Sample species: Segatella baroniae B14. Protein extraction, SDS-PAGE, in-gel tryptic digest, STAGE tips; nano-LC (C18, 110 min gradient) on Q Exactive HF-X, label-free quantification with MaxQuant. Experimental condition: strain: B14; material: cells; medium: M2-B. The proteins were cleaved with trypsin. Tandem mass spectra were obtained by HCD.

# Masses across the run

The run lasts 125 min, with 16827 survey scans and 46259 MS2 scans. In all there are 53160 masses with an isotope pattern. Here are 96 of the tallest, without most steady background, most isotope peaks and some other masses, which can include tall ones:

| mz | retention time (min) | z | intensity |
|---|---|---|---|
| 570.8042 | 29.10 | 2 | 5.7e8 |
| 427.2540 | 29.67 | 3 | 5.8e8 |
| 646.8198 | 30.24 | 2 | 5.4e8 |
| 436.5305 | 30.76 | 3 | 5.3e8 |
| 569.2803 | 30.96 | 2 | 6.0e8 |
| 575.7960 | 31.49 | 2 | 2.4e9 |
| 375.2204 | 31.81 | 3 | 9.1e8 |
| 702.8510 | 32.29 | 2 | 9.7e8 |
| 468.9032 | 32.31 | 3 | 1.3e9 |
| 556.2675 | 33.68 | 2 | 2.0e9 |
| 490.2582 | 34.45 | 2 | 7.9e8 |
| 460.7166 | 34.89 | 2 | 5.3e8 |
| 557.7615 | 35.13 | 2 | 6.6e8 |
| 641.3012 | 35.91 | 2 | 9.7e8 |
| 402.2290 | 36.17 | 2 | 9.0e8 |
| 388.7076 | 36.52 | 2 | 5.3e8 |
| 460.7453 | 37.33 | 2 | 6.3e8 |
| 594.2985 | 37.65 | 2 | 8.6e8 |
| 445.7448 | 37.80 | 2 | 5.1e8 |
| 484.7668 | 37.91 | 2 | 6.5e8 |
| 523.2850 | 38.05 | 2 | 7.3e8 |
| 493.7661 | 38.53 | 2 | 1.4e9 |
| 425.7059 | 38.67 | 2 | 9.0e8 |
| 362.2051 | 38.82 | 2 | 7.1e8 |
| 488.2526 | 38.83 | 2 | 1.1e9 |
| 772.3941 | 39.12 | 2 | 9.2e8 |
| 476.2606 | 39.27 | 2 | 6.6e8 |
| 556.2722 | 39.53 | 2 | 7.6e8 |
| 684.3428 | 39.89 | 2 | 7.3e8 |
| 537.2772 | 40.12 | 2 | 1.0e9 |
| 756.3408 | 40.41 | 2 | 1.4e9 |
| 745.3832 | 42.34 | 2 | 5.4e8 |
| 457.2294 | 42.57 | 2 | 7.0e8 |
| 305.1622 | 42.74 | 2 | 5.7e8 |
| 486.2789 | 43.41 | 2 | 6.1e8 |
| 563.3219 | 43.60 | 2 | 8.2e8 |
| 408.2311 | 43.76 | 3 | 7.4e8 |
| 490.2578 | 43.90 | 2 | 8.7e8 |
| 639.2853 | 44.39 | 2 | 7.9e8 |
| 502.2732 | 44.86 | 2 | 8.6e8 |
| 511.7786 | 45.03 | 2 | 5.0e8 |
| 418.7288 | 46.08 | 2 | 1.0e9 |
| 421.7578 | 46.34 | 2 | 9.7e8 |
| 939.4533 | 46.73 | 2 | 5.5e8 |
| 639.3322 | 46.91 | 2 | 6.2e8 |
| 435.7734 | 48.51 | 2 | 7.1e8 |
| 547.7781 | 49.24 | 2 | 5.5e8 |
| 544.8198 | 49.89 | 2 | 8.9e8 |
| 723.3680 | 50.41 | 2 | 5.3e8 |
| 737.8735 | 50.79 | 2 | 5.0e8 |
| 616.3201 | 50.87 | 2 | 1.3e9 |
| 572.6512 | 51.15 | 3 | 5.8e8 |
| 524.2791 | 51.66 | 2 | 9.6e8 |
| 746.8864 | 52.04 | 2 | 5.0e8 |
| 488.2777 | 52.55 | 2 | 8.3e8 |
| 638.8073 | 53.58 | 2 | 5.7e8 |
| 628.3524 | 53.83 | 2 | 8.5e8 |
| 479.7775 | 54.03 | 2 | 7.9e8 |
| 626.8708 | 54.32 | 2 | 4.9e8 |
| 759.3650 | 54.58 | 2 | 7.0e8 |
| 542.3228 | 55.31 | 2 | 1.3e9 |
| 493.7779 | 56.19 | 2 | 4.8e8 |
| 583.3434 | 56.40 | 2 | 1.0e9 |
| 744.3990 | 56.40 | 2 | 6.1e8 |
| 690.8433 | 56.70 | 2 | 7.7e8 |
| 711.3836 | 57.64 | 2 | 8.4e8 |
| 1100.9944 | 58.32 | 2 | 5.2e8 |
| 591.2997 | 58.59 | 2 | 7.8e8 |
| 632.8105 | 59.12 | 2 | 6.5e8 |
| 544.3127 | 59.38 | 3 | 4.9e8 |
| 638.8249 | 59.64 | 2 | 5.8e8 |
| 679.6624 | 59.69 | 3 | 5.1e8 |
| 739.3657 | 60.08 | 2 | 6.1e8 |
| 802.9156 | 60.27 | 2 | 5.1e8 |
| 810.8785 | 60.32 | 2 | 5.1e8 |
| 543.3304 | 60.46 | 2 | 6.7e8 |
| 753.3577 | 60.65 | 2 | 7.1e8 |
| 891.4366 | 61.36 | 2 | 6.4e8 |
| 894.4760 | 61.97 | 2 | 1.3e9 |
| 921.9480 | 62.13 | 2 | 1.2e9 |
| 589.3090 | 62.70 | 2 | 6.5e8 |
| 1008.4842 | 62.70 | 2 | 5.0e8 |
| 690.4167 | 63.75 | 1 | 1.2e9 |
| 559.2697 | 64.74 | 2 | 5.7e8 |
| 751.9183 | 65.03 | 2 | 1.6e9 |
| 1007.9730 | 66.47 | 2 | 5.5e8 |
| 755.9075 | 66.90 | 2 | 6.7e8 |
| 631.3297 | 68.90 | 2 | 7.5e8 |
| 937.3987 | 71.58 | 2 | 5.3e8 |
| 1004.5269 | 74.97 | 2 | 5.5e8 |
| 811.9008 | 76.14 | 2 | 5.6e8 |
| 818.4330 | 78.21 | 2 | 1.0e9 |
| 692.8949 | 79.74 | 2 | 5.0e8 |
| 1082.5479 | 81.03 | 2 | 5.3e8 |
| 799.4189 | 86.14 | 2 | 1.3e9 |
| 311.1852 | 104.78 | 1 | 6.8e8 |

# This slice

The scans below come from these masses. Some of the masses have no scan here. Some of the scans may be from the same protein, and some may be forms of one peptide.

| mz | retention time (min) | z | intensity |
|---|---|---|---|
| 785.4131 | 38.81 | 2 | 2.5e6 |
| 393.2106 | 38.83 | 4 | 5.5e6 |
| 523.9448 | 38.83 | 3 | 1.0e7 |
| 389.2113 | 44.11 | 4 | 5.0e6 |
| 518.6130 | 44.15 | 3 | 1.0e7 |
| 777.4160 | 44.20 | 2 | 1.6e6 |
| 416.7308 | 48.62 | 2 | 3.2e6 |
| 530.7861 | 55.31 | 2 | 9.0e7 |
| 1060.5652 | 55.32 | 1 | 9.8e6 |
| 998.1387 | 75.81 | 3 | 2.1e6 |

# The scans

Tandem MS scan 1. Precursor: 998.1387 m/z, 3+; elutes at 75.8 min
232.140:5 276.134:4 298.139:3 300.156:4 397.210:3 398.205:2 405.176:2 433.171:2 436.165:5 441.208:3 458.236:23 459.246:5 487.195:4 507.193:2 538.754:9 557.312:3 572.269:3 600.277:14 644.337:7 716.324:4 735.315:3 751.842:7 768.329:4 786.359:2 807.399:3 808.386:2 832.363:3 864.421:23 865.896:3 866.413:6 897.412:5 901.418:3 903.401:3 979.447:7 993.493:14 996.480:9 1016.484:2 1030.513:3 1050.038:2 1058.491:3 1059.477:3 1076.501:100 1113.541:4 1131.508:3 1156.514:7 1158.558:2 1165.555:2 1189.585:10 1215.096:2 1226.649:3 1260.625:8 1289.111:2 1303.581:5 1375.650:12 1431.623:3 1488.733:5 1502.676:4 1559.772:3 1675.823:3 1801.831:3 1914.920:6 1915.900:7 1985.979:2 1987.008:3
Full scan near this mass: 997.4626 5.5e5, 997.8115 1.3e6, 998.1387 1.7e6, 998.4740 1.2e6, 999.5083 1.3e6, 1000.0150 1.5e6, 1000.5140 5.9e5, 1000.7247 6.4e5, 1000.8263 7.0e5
Explained peaks:
- 232.140: y2 +GR
- 458.236: y4 +PE
- 644.337: y6 +SV
- 807.399: y7 +Y
- 864.421: y8 +G
- 979.447: y9 +D
- 1076.501: y10 +P
- 538.754: y10^2+
- 1189.585: y11 +L
- 1260.625: y12 +A
- 1375.650: y13 +D
- 1488.733: y14 +L
- 1559.772: y15 +A
- 487.195: b4
- 600.277: b5 +I
- 897.412: b8 +PAE
- 996.480: b9 +V
- 1156.514: b10 +C(cam)
- 1303.581: b11 +F
- 1431.623: b12 +Q
- 716.324: b12^2+
- 1502.676: b13 +A
- 751.842: b13^2+
- 808.386: b14^2+ +L
- 865.896: b15^2+ +D
- 1801.831: b16 +A
- 901.418: b16^2+
- 1914.920: b17 +L
- 441.208: y4-17
- 1058.491: y10-18
- 1059.477: y10-17
- 276.134: int FQ
- 298.139: int PAE
- 300.156: int AEV
- 397.210: int PAEV
- 433.171: int PDGY
- 436.165: int C(cam)FQ
Leading candidate: YEGHIPAEVC(cam)FQALDALPDGYSVPEGR via the M+2 peak - 0.99

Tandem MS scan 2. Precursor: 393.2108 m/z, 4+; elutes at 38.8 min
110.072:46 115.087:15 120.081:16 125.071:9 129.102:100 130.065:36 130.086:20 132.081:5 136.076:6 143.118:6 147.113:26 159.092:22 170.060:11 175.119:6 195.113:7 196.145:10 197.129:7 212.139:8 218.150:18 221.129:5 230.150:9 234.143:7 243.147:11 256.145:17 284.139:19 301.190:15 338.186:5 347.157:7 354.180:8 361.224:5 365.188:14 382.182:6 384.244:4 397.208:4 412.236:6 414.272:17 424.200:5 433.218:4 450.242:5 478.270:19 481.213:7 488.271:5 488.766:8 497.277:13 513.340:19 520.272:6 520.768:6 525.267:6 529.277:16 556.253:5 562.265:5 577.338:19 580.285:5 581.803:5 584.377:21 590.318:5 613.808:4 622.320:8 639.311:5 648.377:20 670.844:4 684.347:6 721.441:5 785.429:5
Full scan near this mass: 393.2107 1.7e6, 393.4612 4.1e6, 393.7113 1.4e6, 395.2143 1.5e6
Explained peaks:
- 147.113: y1 +K
- 218.150: y2 +A
- 365.188: y3 +M(ox)
- 478.270: y4 +L
- 577.338: y5 +V
- 648.377: y6 +A
- 785.429: y7 +H
- 450.242: y8^2+ +N
- 529.277: y10^2+ +GT
- 622.320: y11^2+ +W
- 670.844: y12^2+ +P
- 230.150: b2 +TK
- 129.102: y1-18
- 130.086: y1-17
- 301.190: y3-64
- 414.272: y4-64
- 513.340: y5-64
- 584.377: y6-64
- 497.277: y10-64^2+
- 520.272: y10-18^2+
- 520.768: y10-17^2+
- 590.318: y11-64^2+
- 613.808: y11-17^2+
- 212.139: b2-18
- 412.236: int KPW
- 556.253: int PWGTN
- 110.072: immonium H
- 159.092: immonium W
Leading candidate: TKPWGTNHAVLM(ox)AK - 0.99

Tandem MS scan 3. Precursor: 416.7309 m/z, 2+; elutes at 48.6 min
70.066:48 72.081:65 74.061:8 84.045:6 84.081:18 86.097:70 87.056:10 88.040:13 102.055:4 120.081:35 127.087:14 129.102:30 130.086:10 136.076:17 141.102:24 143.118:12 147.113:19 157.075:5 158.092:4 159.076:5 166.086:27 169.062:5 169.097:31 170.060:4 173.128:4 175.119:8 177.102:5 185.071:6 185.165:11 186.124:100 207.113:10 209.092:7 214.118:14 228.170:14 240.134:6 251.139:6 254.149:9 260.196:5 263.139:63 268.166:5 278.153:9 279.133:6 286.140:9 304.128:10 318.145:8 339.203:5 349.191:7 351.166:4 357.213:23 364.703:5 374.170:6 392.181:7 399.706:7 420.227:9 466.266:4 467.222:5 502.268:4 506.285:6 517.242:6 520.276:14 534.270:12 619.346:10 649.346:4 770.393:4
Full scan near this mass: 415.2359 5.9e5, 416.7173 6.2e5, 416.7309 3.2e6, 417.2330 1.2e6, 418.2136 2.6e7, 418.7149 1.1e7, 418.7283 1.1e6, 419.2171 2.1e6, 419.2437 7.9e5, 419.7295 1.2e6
Explained peaks:
- 166.086: y1 +F
- 263.139: y2 +P
- 392.181: y3 +E
- 520.276: y4 +K
- 619.346: y5 +V
- 214.118: b2 +NV
- 374.170: y3-18
- 502.268: y4-18
- 87.056: a1
- 186.124: a2
- 228.170: int VK
- 339.203: int VKE-18
- 357.213: int VKE
- 70.066: immonium P
- 72.081: immonium V
- 84.045: immonium E-18
- 84.081: immonium K-17
- 102.055: immonium E
- 120.081: immonium F
Leading candidate: NVVKEPF - 0.98

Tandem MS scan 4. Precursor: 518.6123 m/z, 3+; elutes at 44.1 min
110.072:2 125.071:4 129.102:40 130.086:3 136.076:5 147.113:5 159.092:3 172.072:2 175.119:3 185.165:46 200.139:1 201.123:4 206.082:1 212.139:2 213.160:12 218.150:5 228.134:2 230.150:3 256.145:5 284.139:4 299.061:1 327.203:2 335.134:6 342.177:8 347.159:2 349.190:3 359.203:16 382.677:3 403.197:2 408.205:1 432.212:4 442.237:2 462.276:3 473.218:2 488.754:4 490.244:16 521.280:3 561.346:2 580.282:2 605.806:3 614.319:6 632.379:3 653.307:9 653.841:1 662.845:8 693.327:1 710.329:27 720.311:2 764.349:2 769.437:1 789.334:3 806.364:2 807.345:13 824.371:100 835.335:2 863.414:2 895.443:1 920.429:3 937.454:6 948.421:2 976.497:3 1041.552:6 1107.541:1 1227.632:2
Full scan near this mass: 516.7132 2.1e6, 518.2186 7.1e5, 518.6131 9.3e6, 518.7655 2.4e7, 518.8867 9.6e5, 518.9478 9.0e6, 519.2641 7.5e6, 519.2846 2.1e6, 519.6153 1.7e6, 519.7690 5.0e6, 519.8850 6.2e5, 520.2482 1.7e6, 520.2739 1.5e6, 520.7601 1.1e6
Against scan 2, this peptide measures about 16.00 Da lighter. The peaks in common include that scan's b2, y1 and y2. Shifted by that mass: that scan's y3 to 349.190, y4 to 462.276, y5 to 561.346, y6 to 632.379, y7 to 769.437.
Explained peaks:
- 147.113: y1 +K
- 218.150: y2 +A
- 349.190: y3 +M
- 462.276: y4 +L
- 561.346: y5 +V
- 632.379: y6 +A
- 769.437: y7 +H
- 1041.552: y10 +GTN
- 521.280: y10^2+
- 1227.632: y11 +W
- 614.319: y11^2+
- 662.845: y12^2+ +P
- 230.150: b2 +TK
- 327.203: b3 +P
- 129.102: y1-18
- 130.086: y1-17
- 200.139: y2-18
- 201.123: y2-17
- 605.806: y11-17^2+
- 653.841: y12-18^2+
- 212.139: b2-18
- 110.072: immonium H
- 159.092: immonium W
Leading candidate: TKPWGTNHAVLMAK - 0.99
Another precursor seems to contribute: VINGYMPSR/2 at m/z 518.77, with y1 175.119, b2 213.160, y3 359.203, y4 490.244, y5 653.307, y6 710.329, y7 824.371, y8 937.454

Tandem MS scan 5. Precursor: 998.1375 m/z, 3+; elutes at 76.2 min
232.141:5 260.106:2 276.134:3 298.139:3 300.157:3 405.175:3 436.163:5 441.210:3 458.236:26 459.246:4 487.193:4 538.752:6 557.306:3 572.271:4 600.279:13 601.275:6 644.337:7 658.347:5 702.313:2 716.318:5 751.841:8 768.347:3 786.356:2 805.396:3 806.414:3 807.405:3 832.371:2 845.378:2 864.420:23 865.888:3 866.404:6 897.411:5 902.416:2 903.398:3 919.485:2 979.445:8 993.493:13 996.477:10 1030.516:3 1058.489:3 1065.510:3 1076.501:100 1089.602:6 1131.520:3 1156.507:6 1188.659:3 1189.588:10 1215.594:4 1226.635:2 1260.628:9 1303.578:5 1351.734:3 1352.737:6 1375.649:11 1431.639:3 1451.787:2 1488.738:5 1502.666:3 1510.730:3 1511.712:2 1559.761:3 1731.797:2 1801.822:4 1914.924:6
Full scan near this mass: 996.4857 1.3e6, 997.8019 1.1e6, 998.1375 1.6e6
Explained peaks:
- 232.141: y2 +GR
- 458.236: y4 +PE
- 557.306: y5 +V
- 644.337: y6 +S
- 807.405: y7 +Y
- 864.420: y8 +G
- 979.445: y9 +D
- 1076.501: y10 +P
- 538.752: y10^2+
- 1189.588: y11 +L
- 1260.628: y12 +A
- 1375.649: y13 +D
- 1488.738: y14 +L
- 1559.761: y15 +A
- 487.193: b4
- 600.279: b5 +I
- 897.411: b8 +PAE
- 996.477: b9 +V
- 1156.507: b10 +C(cam)
- 1303.578: b11 +F
- 1431.639: b12 +Q
- 716.318: b12^2+
- 1502.666: b13 +A
- 751.841: b13^2+
- 865.888: b15^2+ +LD
- 1801.822: b16 +A
- 1914.924: b17 +L
- 441.210: y4-17
- 1058.489: y10-18
- 260.106: int VC(cam)
- 276.134: int FQ
- 298.139: int PAE
- 300.157: int AEV
- 436.163: int C(cam)FQ
Leading candidate: YEGHIPAEVC(cam)FQALDALPDGYSVPEGR via the M+2 peak - 0.99

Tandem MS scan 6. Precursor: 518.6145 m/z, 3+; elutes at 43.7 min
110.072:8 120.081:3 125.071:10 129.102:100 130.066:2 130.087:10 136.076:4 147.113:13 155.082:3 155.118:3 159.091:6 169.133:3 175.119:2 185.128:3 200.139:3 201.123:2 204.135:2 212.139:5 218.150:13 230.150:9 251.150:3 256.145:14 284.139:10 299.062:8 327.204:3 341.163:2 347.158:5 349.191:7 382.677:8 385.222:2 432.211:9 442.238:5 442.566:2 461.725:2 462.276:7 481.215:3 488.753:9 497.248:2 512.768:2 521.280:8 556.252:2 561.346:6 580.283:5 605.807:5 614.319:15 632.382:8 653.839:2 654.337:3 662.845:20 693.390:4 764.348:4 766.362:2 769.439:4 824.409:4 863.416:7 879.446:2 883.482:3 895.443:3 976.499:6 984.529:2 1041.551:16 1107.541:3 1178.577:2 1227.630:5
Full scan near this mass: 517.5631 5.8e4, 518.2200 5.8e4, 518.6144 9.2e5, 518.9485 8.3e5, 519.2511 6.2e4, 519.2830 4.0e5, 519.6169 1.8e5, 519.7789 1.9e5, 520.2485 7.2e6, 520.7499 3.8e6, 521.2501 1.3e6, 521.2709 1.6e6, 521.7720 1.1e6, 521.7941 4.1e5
Same precursor as scan 4 and at about the same time. Shared peaks include scan 4's y5, y6, y7, y10, y10^2+, y11, y11^2+ and y12^2+.
Explained peaks:
- 147.113: y1 +K
- 218.150: y2 +A
- 349.191: y3 +M
- 462.276: y4 +L
- 561.346: y5 +V
- 632.382: y6 +A
- 769.439: y7 +H
- 385.222: y7^2+
- 883.482: y8 +N
- 984.529: y9 +T
- 1041.551: y10 +G
- 521.280: y10^2+
- 1227.630: y11 +W
- 614.319: y11^2+
- 662.845: y12^2+ +P
- 230.150: b2 +TK
- 327.204: b3 +P
- 497.248: b9^2+
- 129.102: y1-18
- 130.087: y1-17
- 200.139: y2-18
- 201.123: y2-17
- 512.768: y10-17^2+
- 605.807: y11-17^2+
- 653.839: y12-18^2+
- 212.139: b2-18
- 256.145: int PW-28
- 284.139: int PW
- 341.163: int PWG
- 556.252: int PWGTN
- 110.072: immonium H
- 159.091: immonium W
- 654.337: y12-18^2+ 13C
Leading candidate: TKPWGTNHAVLMAK - 0.99

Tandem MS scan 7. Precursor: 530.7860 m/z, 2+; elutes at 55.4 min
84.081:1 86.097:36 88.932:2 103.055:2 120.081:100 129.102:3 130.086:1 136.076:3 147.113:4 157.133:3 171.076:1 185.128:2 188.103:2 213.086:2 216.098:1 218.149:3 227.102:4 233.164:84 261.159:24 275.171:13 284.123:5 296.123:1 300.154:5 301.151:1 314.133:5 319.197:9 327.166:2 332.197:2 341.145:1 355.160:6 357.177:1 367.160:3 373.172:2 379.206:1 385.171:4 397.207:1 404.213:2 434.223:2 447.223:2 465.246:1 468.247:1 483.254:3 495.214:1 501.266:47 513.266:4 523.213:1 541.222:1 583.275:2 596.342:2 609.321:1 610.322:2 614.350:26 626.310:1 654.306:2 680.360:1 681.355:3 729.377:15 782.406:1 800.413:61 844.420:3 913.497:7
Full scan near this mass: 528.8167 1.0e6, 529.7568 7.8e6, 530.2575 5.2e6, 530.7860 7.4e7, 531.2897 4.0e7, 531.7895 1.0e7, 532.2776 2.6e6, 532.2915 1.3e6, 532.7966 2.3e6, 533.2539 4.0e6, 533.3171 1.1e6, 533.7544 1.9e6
Explained peaks:
- 147.113: y1 +K
- 218.149: y2 +A
- 275.171: y3 +G
- 404.213: y4 +E
- 501.266: y5 +P
- 614.350: y6 +L
- 729.377: y7 +D
- 800.413: y8 +A
- 913.497: y9 +L
- 261.159: b2 +FL
- 332.197: b3 +A
- 447.223: b4 +D
- 129.102: y1-18
- 130.086: y1-17
- 483.254: y5-18
- 596.342: y6-18
- 782.406: y8-18
- 233.164: a2
- 157.133: int LA-28
- 185.128: int LA
- 227.102: int PE
- 284.123: int PEG
- 300.154: int LAD
- 355.160: int PEGA
- 397.207: int ADLP
- 84.081: immonium K-17
- 86.097: immonium L/I
- 120.081: immonium F
Leading candidate: FLADLPEGAK - 0.99

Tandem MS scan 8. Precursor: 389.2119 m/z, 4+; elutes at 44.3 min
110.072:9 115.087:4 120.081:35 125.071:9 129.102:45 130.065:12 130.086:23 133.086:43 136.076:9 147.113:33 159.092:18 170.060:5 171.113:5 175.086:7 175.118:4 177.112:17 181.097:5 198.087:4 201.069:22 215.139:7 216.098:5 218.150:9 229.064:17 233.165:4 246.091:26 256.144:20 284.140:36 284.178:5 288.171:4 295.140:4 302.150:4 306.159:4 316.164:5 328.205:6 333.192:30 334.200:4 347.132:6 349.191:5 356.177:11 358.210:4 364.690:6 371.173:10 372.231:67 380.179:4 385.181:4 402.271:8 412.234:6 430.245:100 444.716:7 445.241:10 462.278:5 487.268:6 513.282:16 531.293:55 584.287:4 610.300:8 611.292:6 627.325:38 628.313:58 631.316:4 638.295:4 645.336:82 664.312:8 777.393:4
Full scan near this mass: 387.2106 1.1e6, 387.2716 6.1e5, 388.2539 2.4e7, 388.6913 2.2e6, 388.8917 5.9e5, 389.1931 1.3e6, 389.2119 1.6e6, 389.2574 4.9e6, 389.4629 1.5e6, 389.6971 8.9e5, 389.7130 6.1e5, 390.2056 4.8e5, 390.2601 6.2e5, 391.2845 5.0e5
Same neutral mass as scan 6, at another charge. Recurring here: that scan's y1, y2, y3 and y4.
Explained peaks:
- 147.113: y1 +K
- 218.150: y2 +A
- 349.191: y3 +M
- 462.278: y4 +L
- 513.282: b4
- 129.102: y1-18
- 130.086: y1-17
- 110.072: immonium H
- 159.092: immonium W
Leading candidate: TKPWGTNHAVLMAK - 0.90

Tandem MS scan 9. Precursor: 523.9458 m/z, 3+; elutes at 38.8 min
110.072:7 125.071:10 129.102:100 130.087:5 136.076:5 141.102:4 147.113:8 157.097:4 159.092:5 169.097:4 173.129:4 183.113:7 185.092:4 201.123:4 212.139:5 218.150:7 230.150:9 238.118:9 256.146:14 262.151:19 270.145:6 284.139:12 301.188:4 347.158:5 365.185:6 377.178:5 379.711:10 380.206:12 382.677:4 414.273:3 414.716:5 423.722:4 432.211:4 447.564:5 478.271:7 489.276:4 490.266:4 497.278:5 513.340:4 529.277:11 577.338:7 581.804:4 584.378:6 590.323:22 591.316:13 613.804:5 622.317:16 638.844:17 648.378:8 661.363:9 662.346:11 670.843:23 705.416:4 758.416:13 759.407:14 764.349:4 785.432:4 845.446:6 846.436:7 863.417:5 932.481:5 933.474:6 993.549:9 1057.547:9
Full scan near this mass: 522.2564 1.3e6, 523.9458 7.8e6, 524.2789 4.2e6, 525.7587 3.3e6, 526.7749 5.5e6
The same neutral mass as scan 2, in a different charge state and at about the same time. Recurring here: that scan's y3, y4, y5, y6, y7, y10^2+, y11^2+ and y12^2+.
Explained peaks:
- 147.113: y1 +K
- 218.150: y2 +A
- 365.185: y3 +M(ox)
- 478.271: y4 +L
- 577.338: y5 +V
- 648.378: y6 +A
- 785.432: y7 +H
- 1057.547: y10 +GTN
- 529.277: y10^2+
- 622.317: y11^2+ +W
- 670.843: y12^2+ +P
- 447.564: y12^3+
- 490.266: y13^3+ +K
- 230.150: b2 +TK
- 129.102: y1-18
- 130.087: y1-17
- 201.123: y2-17
- 301.188: y3-64
- 414.273: y4-64
- 513.340: y5-64
- 584.378: y6-64
- 993.549: y10-64
- 497.278: y10-64^2+
- 613.804: y11-17^2+
- 638.844: y12-64^2+
- 212.139: b2-18
- 110.072: immonium H
- 159.092: immonium W
Leading candidate: TKPWGTNHAVLM(ox)AK - 0.99
Another precursor seems to contribute: LSSPATLNSR/2 at m/z 523.29, with y2 262.151, y4 489.276, y5 590.323, y6 661.363, y7 758.416, y8 845.446, y9 932.481

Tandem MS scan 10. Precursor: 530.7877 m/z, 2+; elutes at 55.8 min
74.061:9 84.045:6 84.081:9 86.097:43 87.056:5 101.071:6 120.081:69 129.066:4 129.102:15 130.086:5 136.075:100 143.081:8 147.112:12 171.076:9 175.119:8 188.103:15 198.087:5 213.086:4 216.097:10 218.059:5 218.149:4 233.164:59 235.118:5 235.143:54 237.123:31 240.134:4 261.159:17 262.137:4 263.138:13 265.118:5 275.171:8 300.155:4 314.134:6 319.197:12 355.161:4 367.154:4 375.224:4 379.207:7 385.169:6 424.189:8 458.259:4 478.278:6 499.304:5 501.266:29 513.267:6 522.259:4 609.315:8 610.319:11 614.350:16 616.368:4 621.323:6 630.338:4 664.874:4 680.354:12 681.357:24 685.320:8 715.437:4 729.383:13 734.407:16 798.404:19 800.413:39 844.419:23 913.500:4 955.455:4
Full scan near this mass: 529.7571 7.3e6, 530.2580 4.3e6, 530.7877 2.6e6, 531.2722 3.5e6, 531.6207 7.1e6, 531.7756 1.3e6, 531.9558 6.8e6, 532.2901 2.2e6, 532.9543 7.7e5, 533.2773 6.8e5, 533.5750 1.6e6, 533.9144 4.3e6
Same precursor as scan 7 and at about the same time. Recurring here: that scan's y1, y2, y3, y5, y6, y7, y8 and y9.
Explained peaks:
- 147.112: y1 +K
- 218.149: y2 +A
- 275.171: y3 +G
- 501.266: y5 +PE
- 614.350: y6 +L
- 729.383: y7 +D
- 800.413: y8 +A
- 913.500: y9 +L
- 261.159: b2 +FL
- 129.102: y1-18
- 130.086: y1-17
- 233.164: a2
- 300.155: int LAD
- 355.161: int PEGA
- 84.045: immonium E-18
- 84.081: immonium K-17
- 86.097: immonium L/I
- 120.081: immonium F
Leading candidate: FLADLPEGAK - 0.99
Another precursor seems to contribute: NTYAMVGFR/2 at m/z 529.76, with y1 175.119, b2 216.097, y3 379.207, y4 478.278, y5 609.315, y6 680.354

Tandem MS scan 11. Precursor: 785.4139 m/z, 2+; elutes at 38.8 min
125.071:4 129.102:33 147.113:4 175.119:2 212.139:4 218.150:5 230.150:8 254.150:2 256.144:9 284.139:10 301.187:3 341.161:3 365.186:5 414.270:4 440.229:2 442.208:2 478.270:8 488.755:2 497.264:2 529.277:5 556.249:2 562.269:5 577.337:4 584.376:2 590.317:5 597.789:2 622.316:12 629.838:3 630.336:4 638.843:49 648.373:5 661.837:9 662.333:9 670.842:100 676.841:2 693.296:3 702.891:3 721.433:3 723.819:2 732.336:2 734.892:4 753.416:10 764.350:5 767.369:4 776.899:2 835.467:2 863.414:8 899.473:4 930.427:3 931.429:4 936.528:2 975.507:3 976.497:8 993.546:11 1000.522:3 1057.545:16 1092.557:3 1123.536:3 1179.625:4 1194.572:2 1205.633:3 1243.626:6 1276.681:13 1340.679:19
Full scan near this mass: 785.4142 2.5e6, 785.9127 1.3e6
The same neutral mass as scan 2, at another charge and at about the same time. The peaks in common include scan 2's y2, y3, y4, y5, y6, y10^2+, y11^2+ and y12^2+.
Explained peaks:
- 147.113: y1 +K
- 218.150: y2 +A
- 365.186: y3 +M(ox)
- 478.270: y4 +L
- 577.337: y5 +V
- 648.373: y6 +A
- 899.473: y8 +NH
- 1000.522: y9 +T
- 1057.545: y10 +G
- 529.277: y10^2+
- 1243.626: y11 +W
- 622.316: y11^2+
- 1340.679: y12 +P
- 670.842: y12^2+
- 734.892: y13^2+ +K
- 230.150: b2 +TK
- 1092.557: b10
- 1205.633: b11 +L
- 676.841: b12^2+ +M(ox)
- 129.102: y1-18
- 301.187: y3-64
- 414.270: y4-64
- 584.376: y6-64
- 721.433: y7-64
- 936.528: y9-64
- 993.546: y10-64
- 1179.625: y11-64
- 590.317: y11-64^2+
- 1276.681: y12-64
- 638.843: y12-64^2+
- 661.837: y12-18^2+
- 662.333: y12-17^2+
- 702.891: y13-64^2+
- 212.139: b2-18
- 753.416: prec-64^2+
- 776.899: prec-17^2+
- 256.144: int PW-28
- 284.139: int PW
- 341.161: int PWG
- 442.208: int PWGT
- 556.249: int PWGTN
Leading candidate: TKPWGTNHAVLM(ox)AK - 0.99

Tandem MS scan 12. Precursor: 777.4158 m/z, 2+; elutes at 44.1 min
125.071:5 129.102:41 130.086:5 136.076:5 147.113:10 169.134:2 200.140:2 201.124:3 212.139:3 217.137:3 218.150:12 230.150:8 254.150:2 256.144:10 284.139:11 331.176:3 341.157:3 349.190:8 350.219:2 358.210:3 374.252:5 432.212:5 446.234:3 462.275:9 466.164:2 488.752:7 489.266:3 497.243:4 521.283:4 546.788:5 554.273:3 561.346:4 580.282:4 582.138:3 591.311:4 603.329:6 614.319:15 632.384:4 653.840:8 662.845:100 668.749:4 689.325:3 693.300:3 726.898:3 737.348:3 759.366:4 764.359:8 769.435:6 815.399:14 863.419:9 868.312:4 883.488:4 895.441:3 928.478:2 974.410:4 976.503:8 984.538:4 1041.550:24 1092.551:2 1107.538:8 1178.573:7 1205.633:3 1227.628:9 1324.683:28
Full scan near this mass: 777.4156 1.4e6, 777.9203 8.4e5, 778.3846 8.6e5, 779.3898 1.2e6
The same neutral mass as scan 8, in a different charge state and at about the same time. The peaks in common include scan 8's y1, y2, y3 and y4.
Explained peaks:
- 147.113: y1 +K
- 218.150: y2 +A
- 349.190: y3 +M
- 462.275: y4 +L
- 561.346: y5 +V
- 632.384: y6 +A
- 769.435: y7 +H
- 883.488: y8 +N
- 984.538: y9 +T
- 1041.550: y10 +G
- 521.283: y10^2+
- 1227.628: y11 +W
- 614.319: y11^2+
- 1324.683: y12 +P
- 662.845: y12^2+
- 726.898: y13^2+ +K
- 230.150: b2 +TK
- 497.243: b9^2+
- 1092.551: b10 +V
- 546.788: b10^2+
- 1205.633: b11 +L
- 603.329: b11^2+
- 129.102: y1-18
- 130.086: y1-17
- 200.140: y2-18
- 201.124: y2-17
- 653.840: y12-18^2+
- 212.139: b2-18
- 256.144: int PW-28
- 284.139: int PW
Leading candidate: TKPWGTNHAVLMAK - 0.99

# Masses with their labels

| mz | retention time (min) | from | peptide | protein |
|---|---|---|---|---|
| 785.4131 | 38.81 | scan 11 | TKPWGTNHAVLM(ox)AK | Uncharacterized protein (D8DT83) |
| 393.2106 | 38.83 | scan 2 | TKPWGTNHAVLM(ox)AK | Uncharacterized protein (D8DT83) |
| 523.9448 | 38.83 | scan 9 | TKPWGTNHAVLM(ox)AK | Uncharacterized protein (D8DT83) |
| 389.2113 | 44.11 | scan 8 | TKPWGTNHAVLMAK | Uncharacterized protein (D8DT83) |
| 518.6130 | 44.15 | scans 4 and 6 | TKPWGTNHAVLMAK | Uncharacterized protein (D8DT83) |
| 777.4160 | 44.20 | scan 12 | TKPWGTNHAVLMAK | Uncharacterized protein (D8DT83) |
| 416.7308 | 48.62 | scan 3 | NVVKEPF | Uncharacterized protein (D8DT83) |
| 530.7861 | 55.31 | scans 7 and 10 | FLADLPEGAK | Uncharacterized protein (D8DT83) |
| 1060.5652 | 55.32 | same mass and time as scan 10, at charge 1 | FLADLPEGAK | Uncharacterized protein (D8DT83) |
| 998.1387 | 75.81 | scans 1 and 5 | YEGHIPAEVC(cam)FQALDALPDGYSVPEGR via the M+2 peak | Uncharacterized protein (D8DT83) |

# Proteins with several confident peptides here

- Scans 1, 2, 3, 4, 5, 6, 7, 8, 9, 10, 11 and 12: 4 peptides of Uncharacterized protein (PBR_2836, D8DT83, Segatella baroniae). These scans cover residues 68-115 and 135-144 of its 304 residues.